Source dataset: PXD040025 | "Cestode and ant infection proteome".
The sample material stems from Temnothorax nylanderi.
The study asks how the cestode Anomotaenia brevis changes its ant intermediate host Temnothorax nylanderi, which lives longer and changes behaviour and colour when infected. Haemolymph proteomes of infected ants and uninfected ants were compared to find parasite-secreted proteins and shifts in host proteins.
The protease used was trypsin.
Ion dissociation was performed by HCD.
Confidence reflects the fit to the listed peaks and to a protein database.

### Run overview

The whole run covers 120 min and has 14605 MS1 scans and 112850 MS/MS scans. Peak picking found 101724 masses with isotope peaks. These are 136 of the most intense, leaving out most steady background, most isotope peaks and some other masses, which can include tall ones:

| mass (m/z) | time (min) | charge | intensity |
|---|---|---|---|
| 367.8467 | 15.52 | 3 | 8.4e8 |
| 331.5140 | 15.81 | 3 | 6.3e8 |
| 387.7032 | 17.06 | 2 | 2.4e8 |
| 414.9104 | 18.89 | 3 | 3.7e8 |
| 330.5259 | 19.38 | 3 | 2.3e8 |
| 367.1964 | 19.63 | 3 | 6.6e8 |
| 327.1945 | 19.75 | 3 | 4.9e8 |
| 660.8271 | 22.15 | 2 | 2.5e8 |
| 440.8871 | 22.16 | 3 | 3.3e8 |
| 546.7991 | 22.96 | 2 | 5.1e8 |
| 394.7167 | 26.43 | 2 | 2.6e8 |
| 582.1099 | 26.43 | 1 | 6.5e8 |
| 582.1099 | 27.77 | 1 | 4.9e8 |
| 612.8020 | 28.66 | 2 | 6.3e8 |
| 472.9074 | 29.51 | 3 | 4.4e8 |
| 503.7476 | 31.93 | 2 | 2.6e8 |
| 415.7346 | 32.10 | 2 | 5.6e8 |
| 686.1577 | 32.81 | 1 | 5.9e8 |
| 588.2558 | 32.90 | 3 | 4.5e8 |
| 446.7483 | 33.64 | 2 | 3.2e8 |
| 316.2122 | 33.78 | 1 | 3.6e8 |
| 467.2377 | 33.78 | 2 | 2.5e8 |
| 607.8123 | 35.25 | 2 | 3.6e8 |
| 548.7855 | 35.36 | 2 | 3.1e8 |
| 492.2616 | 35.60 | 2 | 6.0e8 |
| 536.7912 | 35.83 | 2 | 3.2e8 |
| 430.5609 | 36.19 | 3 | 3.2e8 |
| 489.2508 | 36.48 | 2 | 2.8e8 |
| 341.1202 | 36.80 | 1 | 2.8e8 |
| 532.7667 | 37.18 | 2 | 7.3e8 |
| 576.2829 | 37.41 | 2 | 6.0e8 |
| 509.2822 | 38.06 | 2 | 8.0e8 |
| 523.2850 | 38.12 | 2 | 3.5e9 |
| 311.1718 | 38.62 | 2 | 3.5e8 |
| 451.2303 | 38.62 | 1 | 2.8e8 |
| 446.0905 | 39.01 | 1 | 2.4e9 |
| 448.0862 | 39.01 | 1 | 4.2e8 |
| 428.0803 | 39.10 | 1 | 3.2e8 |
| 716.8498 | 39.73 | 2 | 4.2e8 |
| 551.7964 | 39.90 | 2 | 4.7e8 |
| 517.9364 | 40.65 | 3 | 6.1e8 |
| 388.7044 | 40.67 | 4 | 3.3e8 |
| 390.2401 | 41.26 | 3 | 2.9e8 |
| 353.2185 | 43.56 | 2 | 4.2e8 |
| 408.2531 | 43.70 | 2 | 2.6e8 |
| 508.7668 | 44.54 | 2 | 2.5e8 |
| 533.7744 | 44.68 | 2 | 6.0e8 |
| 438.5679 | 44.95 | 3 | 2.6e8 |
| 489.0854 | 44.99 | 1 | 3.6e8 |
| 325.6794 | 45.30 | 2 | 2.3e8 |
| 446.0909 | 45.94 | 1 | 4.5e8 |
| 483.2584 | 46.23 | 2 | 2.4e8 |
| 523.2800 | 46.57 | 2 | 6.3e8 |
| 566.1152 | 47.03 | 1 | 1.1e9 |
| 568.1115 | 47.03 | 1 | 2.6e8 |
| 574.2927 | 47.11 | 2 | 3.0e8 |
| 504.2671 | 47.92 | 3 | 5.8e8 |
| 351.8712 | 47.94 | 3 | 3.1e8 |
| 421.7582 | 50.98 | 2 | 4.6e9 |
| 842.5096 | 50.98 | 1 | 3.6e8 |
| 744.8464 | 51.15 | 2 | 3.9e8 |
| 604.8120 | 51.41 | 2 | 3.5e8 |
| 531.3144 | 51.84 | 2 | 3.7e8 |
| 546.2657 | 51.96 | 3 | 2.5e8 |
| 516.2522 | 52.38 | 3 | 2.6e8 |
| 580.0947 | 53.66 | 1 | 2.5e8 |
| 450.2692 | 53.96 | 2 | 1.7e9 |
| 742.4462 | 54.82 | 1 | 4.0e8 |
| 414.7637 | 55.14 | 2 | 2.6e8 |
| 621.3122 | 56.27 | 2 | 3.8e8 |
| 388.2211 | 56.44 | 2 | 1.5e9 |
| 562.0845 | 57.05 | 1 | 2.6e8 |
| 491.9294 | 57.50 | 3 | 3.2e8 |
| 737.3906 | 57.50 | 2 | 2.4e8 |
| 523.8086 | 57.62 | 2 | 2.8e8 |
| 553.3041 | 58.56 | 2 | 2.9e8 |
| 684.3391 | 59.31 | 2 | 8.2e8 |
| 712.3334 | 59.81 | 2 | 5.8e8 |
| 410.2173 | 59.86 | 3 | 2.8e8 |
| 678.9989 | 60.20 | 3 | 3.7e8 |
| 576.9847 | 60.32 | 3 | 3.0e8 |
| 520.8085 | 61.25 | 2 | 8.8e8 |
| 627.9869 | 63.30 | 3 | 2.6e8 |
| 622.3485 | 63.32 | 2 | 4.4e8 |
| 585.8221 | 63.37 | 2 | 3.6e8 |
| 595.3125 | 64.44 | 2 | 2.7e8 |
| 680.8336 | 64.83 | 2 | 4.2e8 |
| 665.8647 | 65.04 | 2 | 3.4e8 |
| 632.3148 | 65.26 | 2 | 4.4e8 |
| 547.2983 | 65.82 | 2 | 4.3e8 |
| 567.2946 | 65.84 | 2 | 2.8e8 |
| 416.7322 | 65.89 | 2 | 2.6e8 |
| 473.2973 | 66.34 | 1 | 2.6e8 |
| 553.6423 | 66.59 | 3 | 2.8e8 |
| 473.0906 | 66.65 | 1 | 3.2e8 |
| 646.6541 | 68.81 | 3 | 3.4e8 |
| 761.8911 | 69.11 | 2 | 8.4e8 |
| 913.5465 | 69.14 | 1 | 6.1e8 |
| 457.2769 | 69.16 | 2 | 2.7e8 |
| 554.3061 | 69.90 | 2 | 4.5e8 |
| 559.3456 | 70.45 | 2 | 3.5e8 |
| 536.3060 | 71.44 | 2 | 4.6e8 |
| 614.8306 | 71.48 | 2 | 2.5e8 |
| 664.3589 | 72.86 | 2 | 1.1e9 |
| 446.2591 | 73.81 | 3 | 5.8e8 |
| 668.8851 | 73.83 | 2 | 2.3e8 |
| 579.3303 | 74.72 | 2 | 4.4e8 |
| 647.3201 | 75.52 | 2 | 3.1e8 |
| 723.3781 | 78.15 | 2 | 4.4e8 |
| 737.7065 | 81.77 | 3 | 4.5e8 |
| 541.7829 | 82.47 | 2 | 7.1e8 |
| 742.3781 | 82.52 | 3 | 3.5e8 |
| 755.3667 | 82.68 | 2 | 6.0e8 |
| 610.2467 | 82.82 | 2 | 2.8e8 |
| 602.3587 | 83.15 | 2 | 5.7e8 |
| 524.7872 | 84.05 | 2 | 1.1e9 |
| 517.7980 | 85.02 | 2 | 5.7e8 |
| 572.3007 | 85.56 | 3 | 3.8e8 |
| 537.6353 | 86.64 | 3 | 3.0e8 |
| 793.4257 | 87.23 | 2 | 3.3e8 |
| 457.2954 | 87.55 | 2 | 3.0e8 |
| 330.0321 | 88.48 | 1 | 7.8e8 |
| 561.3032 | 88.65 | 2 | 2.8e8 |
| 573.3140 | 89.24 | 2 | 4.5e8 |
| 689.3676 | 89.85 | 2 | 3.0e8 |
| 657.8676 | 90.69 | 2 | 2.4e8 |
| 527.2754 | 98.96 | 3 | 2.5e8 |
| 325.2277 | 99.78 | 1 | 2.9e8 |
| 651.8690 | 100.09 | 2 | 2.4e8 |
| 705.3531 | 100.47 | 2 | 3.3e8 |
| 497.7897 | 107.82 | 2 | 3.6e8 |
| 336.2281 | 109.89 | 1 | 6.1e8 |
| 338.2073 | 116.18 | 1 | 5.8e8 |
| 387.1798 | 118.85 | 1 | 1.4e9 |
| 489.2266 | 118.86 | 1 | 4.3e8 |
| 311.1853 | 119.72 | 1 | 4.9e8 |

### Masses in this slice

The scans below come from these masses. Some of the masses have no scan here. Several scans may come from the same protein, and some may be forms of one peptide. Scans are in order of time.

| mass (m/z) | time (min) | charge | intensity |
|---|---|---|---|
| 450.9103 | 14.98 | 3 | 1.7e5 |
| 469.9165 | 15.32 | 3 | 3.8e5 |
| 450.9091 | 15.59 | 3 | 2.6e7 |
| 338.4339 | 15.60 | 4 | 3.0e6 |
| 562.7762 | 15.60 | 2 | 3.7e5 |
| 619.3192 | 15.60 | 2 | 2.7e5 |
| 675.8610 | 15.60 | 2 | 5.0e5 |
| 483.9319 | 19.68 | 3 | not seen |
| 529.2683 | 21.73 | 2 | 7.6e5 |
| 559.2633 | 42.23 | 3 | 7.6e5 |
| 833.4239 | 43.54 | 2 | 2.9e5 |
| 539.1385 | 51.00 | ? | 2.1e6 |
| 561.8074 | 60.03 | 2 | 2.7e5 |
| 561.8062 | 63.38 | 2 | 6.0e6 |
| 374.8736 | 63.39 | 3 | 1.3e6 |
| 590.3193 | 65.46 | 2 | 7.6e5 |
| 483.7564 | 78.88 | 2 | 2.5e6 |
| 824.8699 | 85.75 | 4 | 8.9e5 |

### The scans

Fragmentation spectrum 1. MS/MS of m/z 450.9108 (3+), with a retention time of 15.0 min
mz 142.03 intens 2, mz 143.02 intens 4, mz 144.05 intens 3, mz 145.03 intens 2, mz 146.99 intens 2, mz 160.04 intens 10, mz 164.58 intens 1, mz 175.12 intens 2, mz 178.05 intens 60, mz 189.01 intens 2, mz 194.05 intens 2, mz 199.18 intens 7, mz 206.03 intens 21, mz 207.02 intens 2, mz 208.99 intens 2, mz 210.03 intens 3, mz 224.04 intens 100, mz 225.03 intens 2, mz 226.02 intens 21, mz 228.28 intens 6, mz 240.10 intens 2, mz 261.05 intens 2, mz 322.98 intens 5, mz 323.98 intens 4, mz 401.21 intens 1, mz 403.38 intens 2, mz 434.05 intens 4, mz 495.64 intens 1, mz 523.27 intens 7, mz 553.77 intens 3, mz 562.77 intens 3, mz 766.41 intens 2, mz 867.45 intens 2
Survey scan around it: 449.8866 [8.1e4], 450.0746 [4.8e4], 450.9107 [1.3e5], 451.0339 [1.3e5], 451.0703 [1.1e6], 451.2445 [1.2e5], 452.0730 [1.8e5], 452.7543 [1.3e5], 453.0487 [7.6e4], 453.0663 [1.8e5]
Annotation:
| m/z | ion |
|---|---|
| 523.27 | y4+ |
| 199.18 | a2+ |
| 562.77 | y9++ |
| 553.77 | y9-H2O++ |
| 175.12 | y1+ |
| 867.45 | y7+ |
| 766.41 | y6+ |
Likeliest peptide: IIEQTDKPHNR 90%

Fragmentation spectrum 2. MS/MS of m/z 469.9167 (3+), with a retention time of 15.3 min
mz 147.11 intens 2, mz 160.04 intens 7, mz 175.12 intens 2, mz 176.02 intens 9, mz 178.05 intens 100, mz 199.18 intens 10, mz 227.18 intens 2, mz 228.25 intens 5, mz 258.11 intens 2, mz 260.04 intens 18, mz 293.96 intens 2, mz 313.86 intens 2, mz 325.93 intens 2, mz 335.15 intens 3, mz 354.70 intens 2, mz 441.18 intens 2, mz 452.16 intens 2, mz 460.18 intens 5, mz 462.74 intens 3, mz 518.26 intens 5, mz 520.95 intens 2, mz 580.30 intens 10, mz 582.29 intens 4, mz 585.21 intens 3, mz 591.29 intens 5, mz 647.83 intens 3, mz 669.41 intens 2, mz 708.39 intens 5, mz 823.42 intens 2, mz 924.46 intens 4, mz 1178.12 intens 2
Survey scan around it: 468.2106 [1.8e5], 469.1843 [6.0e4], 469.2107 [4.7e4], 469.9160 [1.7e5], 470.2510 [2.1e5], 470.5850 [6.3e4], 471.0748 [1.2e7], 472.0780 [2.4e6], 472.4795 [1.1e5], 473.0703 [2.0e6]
Relative to scan 1, the neutral mass is about 57.02 Da heavier. Recurring here: scan 1's y1+. Moved by the same mass, divided by the ion's charge: that scan's y4+ to 580.30, y6+ to 823.42, y7+ to 924.46, y9++ to 591.29.
Annotation:
| m/z | ion |
|---|---|
| 580.30 | y4+ |
| 199.18 | a2+ |
| 708.39 | y5+ |
| 591.29 | y9++ |
| 518.26 | y8-NH3++ |
| 924.46 | y7+ |
| 582.29 | y9-H2O++ |
| 647.83 | y10++ |
| 462.74 | y7++ |
| 354.70 | y5++ |
| 823.42 | y6+ |
| 227.18 | b2+ |
| 175.12 | y1+ |
Likeliest peptide: IIEQTDKPH[Carbamidomethyl]NR 70%; other 30%

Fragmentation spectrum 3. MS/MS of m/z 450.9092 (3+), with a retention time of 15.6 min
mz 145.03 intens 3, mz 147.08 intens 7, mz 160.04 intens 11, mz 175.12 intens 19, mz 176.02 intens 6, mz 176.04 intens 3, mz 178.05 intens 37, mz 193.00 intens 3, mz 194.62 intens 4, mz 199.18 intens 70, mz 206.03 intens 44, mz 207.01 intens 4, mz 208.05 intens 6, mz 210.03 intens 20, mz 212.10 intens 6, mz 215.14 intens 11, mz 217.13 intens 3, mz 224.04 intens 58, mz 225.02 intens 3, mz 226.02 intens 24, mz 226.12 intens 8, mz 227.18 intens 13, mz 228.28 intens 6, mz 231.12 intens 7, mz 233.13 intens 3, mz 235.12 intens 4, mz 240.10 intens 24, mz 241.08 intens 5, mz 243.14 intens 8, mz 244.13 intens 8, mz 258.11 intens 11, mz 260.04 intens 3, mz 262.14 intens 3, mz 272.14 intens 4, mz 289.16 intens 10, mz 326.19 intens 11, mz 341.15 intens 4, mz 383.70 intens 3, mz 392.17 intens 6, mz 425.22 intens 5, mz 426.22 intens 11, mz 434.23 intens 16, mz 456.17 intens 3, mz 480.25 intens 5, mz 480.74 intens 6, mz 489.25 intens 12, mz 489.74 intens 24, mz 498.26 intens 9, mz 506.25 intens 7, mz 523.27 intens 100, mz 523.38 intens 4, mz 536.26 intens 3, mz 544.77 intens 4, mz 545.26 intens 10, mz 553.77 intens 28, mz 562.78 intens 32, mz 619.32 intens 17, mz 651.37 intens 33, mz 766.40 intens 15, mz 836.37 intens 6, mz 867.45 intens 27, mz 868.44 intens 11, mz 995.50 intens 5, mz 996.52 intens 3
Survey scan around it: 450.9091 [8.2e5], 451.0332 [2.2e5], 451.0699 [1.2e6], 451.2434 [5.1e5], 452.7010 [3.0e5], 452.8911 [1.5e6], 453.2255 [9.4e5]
The same precursor as scan 1. Recurring here: that scan's y1+, y4+, y6+, y7+ and y9++.
Annotation:
| m/z | ion |
|---|---|
| 523.27 | y4+ |
| 199.18 | a2+ |
| 651.37 | y5+ |
| 562.78 | y9++ |
| 553.77 | y9-H2O++ |
| 867.45 | y7+ |
| 489.74 | y8-NH3++ |
| 240.10 | int EQ-H2O |
| 175.12 | y1+ |
| 619.32 | y10++ |
| 434.23 | y7++ |
| 766.40 | y6+ |
| 227.18 | b2+ |
| 489.25 | y8-H2O++ |
| 258.11 | int EQ |
| 426.22 | y3+ |
| 215.14 | int IE-CO |
| 326.19 | y5++ |
| 289.16 | y2+ |
| 498.26 | y8++ |
| 244.13 | int DK |
| 243.14 | int IE |
| 506.25 | y4-NH3+ |
| 995.50 | y8+ |
| 425.22 | y7-H2O++ |
| 235.12 | int PH |
| 272.14 | y2-NH3+ |
| 262.14 | y4++ |
| 383.70 | y6++ |
Likeliest peptide: IIEQTDKPHNR 99%

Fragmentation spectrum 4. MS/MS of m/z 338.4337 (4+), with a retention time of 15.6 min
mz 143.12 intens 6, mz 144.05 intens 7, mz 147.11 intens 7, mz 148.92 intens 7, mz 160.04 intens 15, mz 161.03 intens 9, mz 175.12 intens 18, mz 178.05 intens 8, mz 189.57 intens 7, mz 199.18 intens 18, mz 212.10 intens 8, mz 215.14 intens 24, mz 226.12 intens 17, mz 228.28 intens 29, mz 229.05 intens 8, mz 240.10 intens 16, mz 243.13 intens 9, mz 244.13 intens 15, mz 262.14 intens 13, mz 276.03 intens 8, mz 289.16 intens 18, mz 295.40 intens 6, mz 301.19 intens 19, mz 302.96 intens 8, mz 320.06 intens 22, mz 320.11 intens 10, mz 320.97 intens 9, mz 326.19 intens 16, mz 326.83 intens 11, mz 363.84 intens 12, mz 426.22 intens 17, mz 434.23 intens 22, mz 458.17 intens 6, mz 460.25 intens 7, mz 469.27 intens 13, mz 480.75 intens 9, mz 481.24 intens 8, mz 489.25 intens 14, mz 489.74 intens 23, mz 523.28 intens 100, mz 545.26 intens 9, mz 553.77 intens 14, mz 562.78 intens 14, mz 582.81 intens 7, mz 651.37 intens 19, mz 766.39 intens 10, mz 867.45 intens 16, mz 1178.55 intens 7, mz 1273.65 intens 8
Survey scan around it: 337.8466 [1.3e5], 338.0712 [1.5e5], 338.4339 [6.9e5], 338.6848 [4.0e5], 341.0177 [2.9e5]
The same neutral mass as scan 3, at another charge and at about the same time. Recurring here: scan 3's y4+, y4++, y5+, y5++, y6+, y7+, y7++ and y9++.
Annotation:
| m/z | ion |
|---|---|
| 523.28 | y4+ |
| 215.14 | int IE-CO |
| 489.74 | y8-NH3++ |
| 434.23 | y7++ |
| 651.37 | y5+ |
| 175.12 | y1+ |
| 199.18 | a2+ |
| 289.16 | y2+ |
| 426.22 | y3+ |
| 326.19 | y5++ |
| 867.45 | y7+ |
| 244.13 | int DK |
| 553.77 | y9-H2O++ |
| 489.25 | y8-H2O++ |
| 562.78 | y9++ |
| 262.14 | y4++ |
| 766.39 | y6+ |
| 243.13 | int IE |
Likeliest peptide: IIEQTDKPHNR 99%

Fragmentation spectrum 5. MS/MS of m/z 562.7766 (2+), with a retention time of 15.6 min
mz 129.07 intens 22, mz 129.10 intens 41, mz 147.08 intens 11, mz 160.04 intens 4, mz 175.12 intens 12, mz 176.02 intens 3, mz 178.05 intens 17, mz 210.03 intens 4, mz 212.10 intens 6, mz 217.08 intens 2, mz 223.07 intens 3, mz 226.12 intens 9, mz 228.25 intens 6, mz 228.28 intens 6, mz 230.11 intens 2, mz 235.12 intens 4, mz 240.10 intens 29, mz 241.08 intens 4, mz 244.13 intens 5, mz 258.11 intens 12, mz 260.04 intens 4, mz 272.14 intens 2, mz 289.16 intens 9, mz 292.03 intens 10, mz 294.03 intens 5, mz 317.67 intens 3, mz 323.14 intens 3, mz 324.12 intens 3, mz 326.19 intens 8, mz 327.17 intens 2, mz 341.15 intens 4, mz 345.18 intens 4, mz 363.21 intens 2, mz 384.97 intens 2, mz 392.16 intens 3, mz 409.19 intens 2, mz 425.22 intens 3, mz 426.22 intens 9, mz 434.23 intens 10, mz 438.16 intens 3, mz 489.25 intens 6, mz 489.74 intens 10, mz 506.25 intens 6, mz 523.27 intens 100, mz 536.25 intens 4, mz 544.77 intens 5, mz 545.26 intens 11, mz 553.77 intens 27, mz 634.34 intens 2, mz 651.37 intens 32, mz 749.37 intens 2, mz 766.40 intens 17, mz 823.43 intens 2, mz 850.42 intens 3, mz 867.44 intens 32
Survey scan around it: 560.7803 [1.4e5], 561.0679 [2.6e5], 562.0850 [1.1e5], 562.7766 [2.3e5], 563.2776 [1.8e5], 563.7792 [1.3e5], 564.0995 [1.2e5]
Compared with scan 4, this peptide measures about 226.17 Da lighter. The two peak together, so the shorter may have broken off the longer in the ion source. The peaks in common include scan 4's y2+, y3+, y4+, y5+, y5++, y6+, y7+ and y7++.
Annotation:
| m/z | ion |
|---|---|
| 523.27 | y4+ |
| 651.37 | y5+ |
| 867.44 | y7+ |
| 240.10 | b2-H2O+ |
| 553.77 | prec-H2O++ |
| 766.40 | y6+ |
| 175.12 | y1+ |
| 258.11 | b2+ |
| 489.74 | y8-NH3++ |
| 434.23 | y7++ |
| 426.22 | y3+ |
| 289.16 | y2+ |
| 326.19 | y5++ |
| 489.25 | y8-H2O++ |
| 506.25 | y4-NH3+ |
| 244.13 | int DK |
| 341.15 | b3-H2O+ |
| 235.12 | int PH |
| 241.08 | b2-NH3+ |
| 345.18 | int TDK |
| 850.42 | y7-NH3+ |
| 425.22 | y7-H2O++ |
| 317.67 | y5-NH3++ |
| 409.19 | y3-NH3+ |
| 272.14 | y2-NH3+ |
| 634.34 | y5-NH3+ |
| 749.37 | y6-NH3+ |
| 217.08 | int TD |
| 230.11 | a2+ |
| 327.17 | int TDK-H2O |
Likeliest peptide: EQTDKPHNR 99%

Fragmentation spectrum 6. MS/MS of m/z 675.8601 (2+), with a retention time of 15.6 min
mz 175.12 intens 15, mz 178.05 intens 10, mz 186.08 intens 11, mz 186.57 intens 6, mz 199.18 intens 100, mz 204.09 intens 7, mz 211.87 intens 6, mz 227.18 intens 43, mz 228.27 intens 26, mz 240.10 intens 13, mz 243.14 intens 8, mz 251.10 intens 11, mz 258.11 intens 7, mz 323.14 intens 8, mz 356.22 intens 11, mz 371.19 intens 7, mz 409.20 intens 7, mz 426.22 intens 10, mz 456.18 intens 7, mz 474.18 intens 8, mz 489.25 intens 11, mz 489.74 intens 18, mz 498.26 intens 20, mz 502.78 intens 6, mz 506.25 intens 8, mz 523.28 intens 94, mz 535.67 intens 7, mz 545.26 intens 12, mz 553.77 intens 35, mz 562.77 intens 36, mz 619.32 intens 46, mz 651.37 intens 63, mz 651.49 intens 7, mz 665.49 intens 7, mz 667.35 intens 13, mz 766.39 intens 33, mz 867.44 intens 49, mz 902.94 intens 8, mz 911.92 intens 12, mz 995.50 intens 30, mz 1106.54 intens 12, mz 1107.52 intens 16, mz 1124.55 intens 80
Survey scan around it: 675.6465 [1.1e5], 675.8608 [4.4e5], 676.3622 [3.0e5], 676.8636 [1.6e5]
Same neutral mass as scan 4, at another charge and at about the same time. Shared peaks include scan 4's y1+, y3+, y4+, y5+, y6+, y7+ and y9++.
Annotation:
| m/z | ion |
|---|---|
| 199.18 | a2+ |
| 523.28 | y4+ |
| 1124.55 | y9+ |
| 651.37 | y5+ |
| 867.44 | y7+ |
| 619.32 | y10++ |
| 227.18 | b2+ |
| 562.77 | y9++ |
| 553.77 | y9-H2O++ |
| 766.39 | y6+ |
| 995.50 | y8+ |
| 498.26 | y8++ |
| 489.74 | y8-NH3++ |
| 1107.52 | y9-NH3+ |
| 175.12 | y1+ |
| 667.35 | prec-NH3++ |
| 240.10 | int EQ-H2O |
| 1106.54 | y9-H2O+ |
| 356.22 | b3+ |
| 489.25 | y8-H2O++ |
| 426.22 | y3+ |
| 506.25 | y4-NH3+ |
| 243.14 | int IE |
| 258.11 | int EQ |
| 371.19 | int IEQ |
| 409.20 | y3-NH3+ |
Likeliest peptide: IIEQTDKPHNR 99%

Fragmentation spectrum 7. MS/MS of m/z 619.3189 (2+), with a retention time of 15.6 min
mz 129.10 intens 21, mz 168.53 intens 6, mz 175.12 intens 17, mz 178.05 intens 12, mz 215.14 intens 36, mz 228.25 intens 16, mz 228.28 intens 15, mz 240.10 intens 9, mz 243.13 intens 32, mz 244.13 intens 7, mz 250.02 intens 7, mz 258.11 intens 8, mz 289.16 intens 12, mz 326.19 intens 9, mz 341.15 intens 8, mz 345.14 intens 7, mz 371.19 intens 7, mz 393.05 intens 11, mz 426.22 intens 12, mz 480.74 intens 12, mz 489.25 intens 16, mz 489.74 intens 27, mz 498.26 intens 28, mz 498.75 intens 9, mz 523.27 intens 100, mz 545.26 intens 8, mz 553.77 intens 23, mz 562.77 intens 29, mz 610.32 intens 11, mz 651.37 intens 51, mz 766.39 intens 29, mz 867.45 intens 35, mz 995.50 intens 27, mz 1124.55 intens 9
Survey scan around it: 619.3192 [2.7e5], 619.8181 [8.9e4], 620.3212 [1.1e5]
Relative to scan 6, this peptide measures about 113.08 Da lighter. The two peak together, so the shorter may have broken off the longer in the ion source. Recurring here: scan 6's y4+, y5+, y6+, y7+, y8+, y8++, y9+ and y9++. Moved by the same mass: that scan's b3+ to 243.13 (b2+ here).
Annotation:
| m/z | ion |
|---|---|
| 523.27 | y4+ |
| 651.37 | y5+ |
| 215.14 | a2+ |
| 867.45 | y7+ |
| 243.13 | b2+ |
| 766.39 | y6+ |
| 562.77 | y9++ |
| 498.26 | y8++ |
| 489.74 | y8-NH3++ |
| 995.50 | y8+ |
| 553.77 | y9-H2O++ |
| 175.12 | y1+ |
| 489.25 | y8-H2O++ |
| 289.16 | y2+ |
| 426.22 | y3+ |
| 610.32 | prec-H2O++ |
| 240.10 | int EQ-H2O |
| 1124.55 | y9+ |
| 326.19 | y5++ |
| 258.11 | int EQ |
| 244.13 | int DK |
| 371.19 | b3+ |
Likeliest peptide: IEQTDKPHNR 99%

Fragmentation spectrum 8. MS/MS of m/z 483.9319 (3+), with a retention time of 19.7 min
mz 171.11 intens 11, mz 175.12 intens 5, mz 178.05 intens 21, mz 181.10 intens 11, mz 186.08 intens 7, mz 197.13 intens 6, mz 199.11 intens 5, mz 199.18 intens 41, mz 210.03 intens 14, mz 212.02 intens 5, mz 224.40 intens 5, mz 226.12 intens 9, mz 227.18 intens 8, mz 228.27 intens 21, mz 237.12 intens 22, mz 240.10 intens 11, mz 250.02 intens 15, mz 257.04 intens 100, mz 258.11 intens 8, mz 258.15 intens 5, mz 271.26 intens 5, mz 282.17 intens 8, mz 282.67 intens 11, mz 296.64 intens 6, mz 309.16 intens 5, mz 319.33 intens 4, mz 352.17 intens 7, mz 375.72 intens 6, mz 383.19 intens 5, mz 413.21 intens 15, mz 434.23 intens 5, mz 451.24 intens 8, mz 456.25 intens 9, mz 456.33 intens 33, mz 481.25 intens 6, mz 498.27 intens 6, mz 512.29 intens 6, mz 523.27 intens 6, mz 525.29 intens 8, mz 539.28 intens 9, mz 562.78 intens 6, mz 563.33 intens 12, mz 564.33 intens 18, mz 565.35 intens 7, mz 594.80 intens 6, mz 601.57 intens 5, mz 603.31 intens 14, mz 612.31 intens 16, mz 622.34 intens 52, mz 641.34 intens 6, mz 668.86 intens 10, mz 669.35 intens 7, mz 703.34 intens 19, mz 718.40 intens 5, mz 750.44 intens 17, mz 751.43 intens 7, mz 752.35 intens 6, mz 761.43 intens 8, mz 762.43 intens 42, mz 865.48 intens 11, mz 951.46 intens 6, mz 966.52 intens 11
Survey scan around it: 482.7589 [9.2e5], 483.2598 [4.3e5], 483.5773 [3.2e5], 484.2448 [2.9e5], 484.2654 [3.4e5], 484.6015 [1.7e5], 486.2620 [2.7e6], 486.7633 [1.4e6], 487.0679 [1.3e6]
Relative to scan 1, this peptide measures about 99.06 Da heavier. Moved by the same mass, divided by the ion's charge: that scan's y4+ to 622.34 (y5+ here), y6+ to 865.48 (y7+ here), y7+ to 966.52 (y8+ here), y9++ to 612.31 (y10++ here).
Annotation:
| m/z | ion |
|---|---|
| 622.34 | y5+ |
| 199.18 | a2+ |
| 750.44 | y6+ |
| 612.31 | y10++ |
| 603.31 | y10-H2O++ |
| 966.52 | y8+ |
| 865.48 | y7+ |
| 668.86 | y11++ |
| 539.28 | y9-NH3++ |
| 525.29 | y4+ |
| 227.18 | b2+ |
| 375.72 | y6++ |
| 523.27 | b9-NH3++ |
Likeliest peptide: IIEQTDKPHNRV 99%

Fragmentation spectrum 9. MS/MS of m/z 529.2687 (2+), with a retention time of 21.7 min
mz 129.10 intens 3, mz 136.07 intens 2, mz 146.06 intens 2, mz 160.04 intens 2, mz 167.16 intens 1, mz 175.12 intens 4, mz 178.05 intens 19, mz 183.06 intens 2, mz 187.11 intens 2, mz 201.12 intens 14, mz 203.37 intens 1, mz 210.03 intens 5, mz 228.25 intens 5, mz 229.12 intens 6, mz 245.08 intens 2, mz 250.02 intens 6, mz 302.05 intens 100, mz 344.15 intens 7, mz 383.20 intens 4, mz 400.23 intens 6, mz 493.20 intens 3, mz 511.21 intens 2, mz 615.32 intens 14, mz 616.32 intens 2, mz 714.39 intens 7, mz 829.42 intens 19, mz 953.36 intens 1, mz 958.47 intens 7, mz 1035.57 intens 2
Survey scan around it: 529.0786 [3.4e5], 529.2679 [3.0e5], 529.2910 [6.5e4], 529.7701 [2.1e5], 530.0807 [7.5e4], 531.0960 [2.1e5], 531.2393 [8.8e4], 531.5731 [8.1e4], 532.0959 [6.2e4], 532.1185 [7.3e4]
Annotation:
| m/z | ion |
|---|---|
| 829.42 | y7+ |
| 615.32 | y5+ |
| 201.12 | a2+ |
| 344.15 | b3+ |
| 714.39 | y6+ |
| 958.47 | y8+ |
| 229.12 | b2+ |
| 400.23 | y3+ |
| 383.20 | y3-NH3+ |
| 175.12 | y1+ |
Likeliest peptide: VEDVSQPQR 99%

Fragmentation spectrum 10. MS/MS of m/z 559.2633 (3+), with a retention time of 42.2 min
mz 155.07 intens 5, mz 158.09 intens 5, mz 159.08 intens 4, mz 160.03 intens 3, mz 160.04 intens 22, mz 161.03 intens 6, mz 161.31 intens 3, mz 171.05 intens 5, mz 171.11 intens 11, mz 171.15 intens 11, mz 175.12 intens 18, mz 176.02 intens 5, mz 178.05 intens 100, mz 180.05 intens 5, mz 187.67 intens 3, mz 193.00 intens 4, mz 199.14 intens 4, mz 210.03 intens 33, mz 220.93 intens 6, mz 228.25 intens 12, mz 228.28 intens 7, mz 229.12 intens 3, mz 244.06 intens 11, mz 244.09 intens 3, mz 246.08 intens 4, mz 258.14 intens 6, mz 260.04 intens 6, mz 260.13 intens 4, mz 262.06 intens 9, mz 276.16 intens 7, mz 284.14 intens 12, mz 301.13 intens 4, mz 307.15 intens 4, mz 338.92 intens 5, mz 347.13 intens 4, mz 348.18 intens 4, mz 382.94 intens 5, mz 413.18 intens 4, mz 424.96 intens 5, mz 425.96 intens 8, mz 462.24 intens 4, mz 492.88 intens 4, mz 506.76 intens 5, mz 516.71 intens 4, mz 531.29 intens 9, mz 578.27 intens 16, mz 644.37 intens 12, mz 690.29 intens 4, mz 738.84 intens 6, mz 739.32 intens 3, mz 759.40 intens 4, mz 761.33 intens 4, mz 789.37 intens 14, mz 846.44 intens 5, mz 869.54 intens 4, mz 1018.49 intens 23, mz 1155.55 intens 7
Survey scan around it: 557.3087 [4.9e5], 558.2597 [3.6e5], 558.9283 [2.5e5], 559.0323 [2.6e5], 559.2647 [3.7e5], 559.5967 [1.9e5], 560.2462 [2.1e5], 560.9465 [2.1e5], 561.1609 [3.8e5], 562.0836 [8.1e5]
Annotation: none made
Likeliest peptide: no confident match

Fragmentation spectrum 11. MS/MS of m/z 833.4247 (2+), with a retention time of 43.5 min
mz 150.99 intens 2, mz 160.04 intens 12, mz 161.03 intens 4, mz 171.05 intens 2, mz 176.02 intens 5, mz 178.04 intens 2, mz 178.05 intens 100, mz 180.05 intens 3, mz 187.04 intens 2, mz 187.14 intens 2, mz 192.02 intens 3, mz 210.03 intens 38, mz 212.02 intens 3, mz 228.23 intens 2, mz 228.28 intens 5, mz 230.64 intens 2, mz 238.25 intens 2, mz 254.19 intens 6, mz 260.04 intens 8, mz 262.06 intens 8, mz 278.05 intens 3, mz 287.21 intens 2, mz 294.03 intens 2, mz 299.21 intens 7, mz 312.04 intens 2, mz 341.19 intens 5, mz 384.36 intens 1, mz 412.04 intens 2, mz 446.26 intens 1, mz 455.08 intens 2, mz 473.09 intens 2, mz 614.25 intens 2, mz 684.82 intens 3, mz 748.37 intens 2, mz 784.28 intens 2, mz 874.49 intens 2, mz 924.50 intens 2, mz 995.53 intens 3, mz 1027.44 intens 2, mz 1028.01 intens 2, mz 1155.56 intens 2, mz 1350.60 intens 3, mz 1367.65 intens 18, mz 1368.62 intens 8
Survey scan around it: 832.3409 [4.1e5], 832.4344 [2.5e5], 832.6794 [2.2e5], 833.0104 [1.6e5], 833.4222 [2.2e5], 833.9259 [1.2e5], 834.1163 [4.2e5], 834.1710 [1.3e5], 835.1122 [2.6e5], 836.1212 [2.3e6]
Annotation: none made
Likeliest peptide: not identified

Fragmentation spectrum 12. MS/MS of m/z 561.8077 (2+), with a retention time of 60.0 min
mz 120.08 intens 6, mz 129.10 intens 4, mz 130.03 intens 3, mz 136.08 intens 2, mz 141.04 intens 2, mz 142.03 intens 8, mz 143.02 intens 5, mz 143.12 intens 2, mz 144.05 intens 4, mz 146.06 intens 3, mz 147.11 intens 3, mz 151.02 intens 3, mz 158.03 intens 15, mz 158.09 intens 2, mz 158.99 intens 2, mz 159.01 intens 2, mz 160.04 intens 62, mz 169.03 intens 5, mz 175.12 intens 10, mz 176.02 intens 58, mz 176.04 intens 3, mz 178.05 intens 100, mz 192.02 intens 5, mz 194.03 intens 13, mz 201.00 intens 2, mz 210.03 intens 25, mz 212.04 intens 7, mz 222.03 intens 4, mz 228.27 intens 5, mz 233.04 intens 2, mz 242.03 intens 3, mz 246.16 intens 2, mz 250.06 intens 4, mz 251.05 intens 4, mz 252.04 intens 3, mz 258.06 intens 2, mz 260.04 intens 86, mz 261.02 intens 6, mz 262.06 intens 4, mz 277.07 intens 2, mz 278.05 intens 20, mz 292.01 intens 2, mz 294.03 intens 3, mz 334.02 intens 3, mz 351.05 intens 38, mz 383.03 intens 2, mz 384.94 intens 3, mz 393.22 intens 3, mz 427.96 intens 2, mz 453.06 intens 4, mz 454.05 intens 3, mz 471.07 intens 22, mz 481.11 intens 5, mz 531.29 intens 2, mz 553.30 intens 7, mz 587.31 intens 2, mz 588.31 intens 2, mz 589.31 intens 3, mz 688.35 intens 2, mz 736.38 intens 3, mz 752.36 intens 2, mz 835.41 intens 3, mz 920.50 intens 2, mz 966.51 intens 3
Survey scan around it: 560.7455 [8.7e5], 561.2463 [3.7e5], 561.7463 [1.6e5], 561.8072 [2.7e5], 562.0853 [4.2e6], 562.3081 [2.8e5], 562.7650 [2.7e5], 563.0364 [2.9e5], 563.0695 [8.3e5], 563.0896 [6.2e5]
Annotation:
| m/z | ion |
|---|---|
| 175.12 | y1+ |
| 553.30 | prec-NH3++ |
| 120.08 | immonium F |
| 835.41 | b7+ |
| 966.51 | y8+ |
| 688.35 | b6+ |
| 158.09 | y1-NH3+ |
Likeliest peptide: RSEAPFFIR 90%

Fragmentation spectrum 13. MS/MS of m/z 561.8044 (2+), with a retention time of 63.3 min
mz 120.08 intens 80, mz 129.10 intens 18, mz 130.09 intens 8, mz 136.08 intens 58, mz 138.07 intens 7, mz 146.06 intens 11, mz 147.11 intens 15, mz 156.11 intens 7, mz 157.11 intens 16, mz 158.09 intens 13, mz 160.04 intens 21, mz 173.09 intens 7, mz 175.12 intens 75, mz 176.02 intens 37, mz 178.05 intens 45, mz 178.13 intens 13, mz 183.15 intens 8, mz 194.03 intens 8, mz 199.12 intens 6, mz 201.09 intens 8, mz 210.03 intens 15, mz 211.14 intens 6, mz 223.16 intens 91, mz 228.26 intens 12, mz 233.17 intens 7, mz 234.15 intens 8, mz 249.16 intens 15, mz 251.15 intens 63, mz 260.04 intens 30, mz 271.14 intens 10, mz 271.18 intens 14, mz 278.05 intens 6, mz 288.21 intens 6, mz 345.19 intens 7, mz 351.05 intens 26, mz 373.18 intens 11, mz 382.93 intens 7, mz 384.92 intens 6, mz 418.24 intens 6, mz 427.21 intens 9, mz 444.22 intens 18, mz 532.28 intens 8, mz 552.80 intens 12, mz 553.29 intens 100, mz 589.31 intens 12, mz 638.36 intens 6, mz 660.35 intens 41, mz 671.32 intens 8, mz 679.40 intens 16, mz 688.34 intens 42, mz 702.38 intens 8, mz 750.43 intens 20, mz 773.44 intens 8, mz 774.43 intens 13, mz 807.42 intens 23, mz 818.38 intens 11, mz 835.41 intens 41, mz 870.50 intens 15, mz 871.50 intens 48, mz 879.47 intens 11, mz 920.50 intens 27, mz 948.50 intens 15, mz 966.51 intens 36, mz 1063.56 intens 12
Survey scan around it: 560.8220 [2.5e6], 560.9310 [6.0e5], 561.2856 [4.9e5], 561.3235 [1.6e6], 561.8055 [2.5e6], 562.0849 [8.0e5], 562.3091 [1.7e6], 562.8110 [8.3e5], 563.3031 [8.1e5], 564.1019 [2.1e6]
Same precursor as scan 12, but 3 min later. The peaks in common include scan 12's b6+, b7+, y1+ and y8+.
Annotation:
| m/z | ion |
|---|---|
| 553.29 | prec-NH3++ |
| 120.08 | immonium F |
| 175.12 | y1+ |
| 688.34 | b6+ |
| 835.41 | b7+ |
| 660.35 | a6+ |
| 966.51 | y8+ |
| 920.50 | a8+ |
| 807.42 | a7+ |
| 750.43 | y6+ |
| 444.22 | b4+ |
| 157.11 | y1-H2O+ |
| 679.40 | y5+ |
| 948.50 | b8+ |
| 271.18 | y2-NH3+ |
| 158.09 | y1-NH3+ |
| 552.80 | prec-H2O++ |
| 879.47 | y7+ |
| 818.38 | b7-NH3+ |
| 373.18 | b3+ |
| 271.14 | b5++ |
| 201.09 | int EA |
| 671.32 | b6-NH3+ |
| 173.09 | int EA-CO |
| 345.19 | a3+ |
| 418.24 | y3-NH3+ |
| 288.21 | y2+ |
Likeliest peptide: RSEAPFFIR 90%

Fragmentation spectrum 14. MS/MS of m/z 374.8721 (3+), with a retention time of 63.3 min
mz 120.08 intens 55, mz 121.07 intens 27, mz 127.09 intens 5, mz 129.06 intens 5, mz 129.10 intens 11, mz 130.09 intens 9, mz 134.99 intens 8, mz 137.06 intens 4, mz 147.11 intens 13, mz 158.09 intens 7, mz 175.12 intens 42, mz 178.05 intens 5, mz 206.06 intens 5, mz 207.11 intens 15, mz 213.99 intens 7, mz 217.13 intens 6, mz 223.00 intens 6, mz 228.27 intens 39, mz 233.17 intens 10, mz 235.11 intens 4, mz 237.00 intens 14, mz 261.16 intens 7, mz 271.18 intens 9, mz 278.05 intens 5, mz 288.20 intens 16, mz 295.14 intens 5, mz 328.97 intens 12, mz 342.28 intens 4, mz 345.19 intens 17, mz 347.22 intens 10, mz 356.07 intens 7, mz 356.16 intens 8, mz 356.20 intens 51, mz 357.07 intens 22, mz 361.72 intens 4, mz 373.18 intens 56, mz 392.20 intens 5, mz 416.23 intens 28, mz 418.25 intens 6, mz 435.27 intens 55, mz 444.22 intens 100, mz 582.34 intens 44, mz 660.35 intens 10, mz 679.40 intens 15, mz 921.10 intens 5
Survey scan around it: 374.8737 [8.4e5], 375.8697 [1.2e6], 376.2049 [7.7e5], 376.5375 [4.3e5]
The same neutral mass as scan 13, in a different charge state and at about the same time. Recurring here: that scan's b3+, b4+, y1+, y2+ and y5+.
Annotation:
| m/z | ion |
|---|---|
| 444.22 | b4+ |
| 373.18 | b3+ |
| 120.08 | immonium F |
| 435.27 | y3+ |
| 582.34 | y4+ |
| 175.12 | y1+ |
| 416.23 | a4+ |
| 345.19 | a3+ |
| 288.20 | y2+ |
| 679.40 | y5+ |
| 233.17 | int FI-CO |
| 271.18 | y2-NH3+ |
| 356.16 | b3-NH3+ |
| 158.09 | y1-NH3+ |
| 261.16 | int FI |
| 418.25 | y3-NH3+ |
| 392.20 | int PFF |
| 295.14 | int FF |
Likeliest peptide: RSEAPFFIR 90%

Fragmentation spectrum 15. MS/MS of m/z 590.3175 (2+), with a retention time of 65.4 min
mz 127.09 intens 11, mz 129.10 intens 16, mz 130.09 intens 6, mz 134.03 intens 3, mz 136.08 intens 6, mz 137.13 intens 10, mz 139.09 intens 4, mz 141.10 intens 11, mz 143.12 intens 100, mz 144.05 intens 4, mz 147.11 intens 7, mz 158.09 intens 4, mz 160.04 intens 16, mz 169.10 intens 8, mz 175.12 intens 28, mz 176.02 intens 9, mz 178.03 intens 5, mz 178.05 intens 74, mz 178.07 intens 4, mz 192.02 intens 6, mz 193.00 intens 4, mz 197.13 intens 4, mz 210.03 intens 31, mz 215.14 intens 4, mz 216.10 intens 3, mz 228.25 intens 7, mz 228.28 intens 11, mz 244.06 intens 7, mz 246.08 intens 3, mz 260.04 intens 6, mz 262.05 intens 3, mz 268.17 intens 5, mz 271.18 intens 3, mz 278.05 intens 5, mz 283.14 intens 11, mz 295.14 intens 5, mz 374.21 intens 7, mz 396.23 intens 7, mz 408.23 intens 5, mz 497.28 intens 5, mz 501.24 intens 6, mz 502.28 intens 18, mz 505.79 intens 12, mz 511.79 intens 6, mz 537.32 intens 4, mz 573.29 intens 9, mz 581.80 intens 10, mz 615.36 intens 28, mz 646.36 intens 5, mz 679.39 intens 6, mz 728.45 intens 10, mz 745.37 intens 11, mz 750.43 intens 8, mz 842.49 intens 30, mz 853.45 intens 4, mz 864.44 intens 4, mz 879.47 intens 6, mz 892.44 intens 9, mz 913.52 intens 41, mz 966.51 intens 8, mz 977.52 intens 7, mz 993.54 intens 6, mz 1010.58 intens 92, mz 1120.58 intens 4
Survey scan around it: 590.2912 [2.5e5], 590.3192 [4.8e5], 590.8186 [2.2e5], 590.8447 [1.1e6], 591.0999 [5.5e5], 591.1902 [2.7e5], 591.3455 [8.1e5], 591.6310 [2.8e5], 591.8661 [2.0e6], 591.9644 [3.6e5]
Annotation:
| m/z | ion |
|---|---|
| 175.12 | y1+ |
| 745.37 | b6+ |
| 581.80 | prec-NH3++ |
| 892.44 | b7+ |
| 966.51 | y8+ |
| 750.43 | y6+ |
| 501.24 | b4+ |
| 879.47 | y7+ |
| 679.39 | y5+ |
| 158.09 | y1-NH3+ |
| 864.44 | a7+ |
| 271.18 | y2-NH3+ |
Likeliest peptide: [Carbamidomethyl]-RSEAPFFIR 30%; other 70%

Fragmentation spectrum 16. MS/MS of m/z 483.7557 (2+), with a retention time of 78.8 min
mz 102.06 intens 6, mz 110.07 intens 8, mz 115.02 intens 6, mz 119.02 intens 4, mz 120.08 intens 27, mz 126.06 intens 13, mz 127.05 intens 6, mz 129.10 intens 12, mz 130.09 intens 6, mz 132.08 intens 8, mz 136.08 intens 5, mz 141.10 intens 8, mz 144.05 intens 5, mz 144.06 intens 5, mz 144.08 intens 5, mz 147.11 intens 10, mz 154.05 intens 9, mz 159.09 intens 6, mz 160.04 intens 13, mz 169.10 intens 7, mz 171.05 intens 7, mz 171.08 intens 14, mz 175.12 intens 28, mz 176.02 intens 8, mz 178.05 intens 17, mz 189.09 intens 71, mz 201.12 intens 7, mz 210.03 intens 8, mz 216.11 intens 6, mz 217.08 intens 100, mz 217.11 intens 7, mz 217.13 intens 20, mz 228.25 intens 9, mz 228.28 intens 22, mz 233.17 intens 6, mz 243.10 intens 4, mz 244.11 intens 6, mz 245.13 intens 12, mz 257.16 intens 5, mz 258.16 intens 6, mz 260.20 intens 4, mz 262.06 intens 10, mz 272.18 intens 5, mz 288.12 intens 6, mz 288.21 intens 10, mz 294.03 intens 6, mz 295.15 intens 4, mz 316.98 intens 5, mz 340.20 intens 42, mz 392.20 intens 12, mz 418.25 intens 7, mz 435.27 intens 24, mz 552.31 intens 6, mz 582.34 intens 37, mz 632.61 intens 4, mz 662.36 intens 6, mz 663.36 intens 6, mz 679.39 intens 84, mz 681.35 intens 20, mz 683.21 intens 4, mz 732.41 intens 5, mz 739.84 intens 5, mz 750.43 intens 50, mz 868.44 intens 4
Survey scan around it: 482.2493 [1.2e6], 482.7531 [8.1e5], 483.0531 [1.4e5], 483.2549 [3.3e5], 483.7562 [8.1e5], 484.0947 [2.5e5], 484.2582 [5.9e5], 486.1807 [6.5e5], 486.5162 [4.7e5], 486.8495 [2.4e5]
Compared with scan 13, this peptide measures about 156.10 Da lighter. Recurring here: that scan's y1+, y2+, y5+ and y6+. Shifted by that mass: that scan's b3+ to 217.08 (b2+ here), b4+ to 288.12 (b3+ here).
Annotation:
| m/z | ion |
|---|---|
| 217.08 | b2+ |
| 679.39 | y5+ |
| 189.09 | a2+ |
| 750.43 | y6+ |
| 340.20 | y5++ |
| 582.34 | y4+ |
| 175.12 | y1+ |
| 120.08 | immonium F |
| 435.27 | y3+ |
| 217.13 | int PF-CO |
| 392.20 | int PFF |
| 245.13 | int PF |
| 288.21 | y2+ |
| 141.10 | int AP-CO |
| 418.25 | y3-NH3+ |
| 169.10 | int AP |
| 662.36 | y5-NH3+ |
| 102.06 | immonium E |
| 288.12 | b3+ |
| 295.15 | int FF |
Likeliest peptide: SEAPFFIR 99%

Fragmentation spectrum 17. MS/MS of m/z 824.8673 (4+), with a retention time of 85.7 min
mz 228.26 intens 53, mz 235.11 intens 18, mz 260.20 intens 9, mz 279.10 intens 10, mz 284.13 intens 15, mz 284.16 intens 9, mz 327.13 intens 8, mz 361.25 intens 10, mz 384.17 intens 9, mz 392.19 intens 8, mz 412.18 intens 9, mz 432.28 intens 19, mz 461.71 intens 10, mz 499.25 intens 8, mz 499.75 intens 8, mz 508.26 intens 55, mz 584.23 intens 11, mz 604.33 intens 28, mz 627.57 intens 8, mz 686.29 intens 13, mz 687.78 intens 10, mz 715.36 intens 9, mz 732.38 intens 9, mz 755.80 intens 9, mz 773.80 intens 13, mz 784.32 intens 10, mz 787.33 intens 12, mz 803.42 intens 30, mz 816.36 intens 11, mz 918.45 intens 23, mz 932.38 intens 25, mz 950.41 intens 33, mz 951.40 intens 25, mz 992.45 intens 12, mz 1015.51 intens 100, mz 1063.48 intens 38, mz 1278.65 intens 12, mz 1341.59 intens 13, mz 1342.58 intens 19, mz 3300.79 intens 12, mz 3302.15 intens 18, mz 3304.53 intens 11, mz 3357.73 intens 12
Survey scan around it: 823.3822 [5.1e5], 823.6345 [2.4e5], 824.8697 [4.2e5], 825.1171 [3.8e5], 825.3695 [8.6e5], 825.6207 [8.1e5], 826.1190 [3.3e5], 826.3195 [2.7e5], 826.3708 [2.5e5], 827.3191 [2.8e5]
Annotation: none made
Likeliest peptide: no peptide assigned

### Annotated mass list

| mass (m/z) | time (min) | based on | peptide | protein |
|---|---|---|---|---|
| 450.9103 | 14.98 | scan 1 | IIEQTDKPHNR | Replicase polyprotein 1a (A0A4S2KG74) |
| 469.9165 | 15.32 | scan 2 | IIEQTDKPH[Carbamidomethyl]NR (uncertain) | Replicase polyprotein 1a (A0A4S2KG74), if the peptide is right |
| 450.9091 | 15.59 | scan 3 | IIEQTDKPHNR | Replicase polyprotein 1a (A0A4S2KG74) |
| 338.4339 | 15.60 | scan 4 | IIEQTDKPHNR | Replicase polyprotein 1a (A0A4S2KG74) |
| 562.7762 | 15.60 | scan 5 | EQTDKPHNR | Replicase polyprotein 1a (A0A4S2KG74) |
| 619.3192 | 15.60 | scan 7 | IEQTDKPHNR | Replicase polyprotein 1a (A0A4S2KG74) |
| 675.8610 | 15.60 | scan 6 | IIEQTDKPHNR | Replicase polyprotein 1a (A0A4S2KG74) |
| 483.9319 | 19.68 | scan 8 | IIEQTDKPHNRV | Replicase polyprotein 1a (A0A4S2KG74) |
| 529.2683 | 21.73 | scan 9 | VEDVSQPQR | Replicase polyprotein 1a (A0A4S2KG74) |
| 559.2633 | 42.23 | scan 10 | unknown | - |
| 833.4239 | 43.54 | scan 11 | unknown | - |
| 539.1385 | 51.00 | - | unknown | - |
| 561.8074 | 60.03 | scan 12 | RSEAPFFIR | Replicase polyprotein 1a (A0A4S2KG74) |
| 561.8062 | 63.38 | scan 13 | RSEAPFFIR | Replicase polyprotein 1a (A0A4S2KG74) |
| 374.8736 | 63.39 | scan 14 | RSEAPFFIR | Replicase polyprotein 1a (A0A4S2KG74) |
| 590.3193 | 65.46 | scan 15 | [Carbamidomethyl]-RSEAPFFIR (only a guess) | Replicase polyprotein 1a (A0A4S2KG74), if the peptide is right |
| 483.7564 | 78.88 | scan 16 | SEAPFFIR | Replicase polyprotein 1a (A0A4S2KG74) |
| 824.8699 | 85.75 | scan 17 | unknown | - |

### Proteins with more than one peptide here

- Scans 1, 3, 4, 5, 6, 7, 8, 9, 12, 13, 14 and 16: 7 peptides of Replicase polyprotein 1a (DBV15_04073, A0A4S2KG74, Temnothorax longispinosus). These scans cover residues 396-404 and 408-428 of its 474 residues. Scans 2 and 15 may belong here too.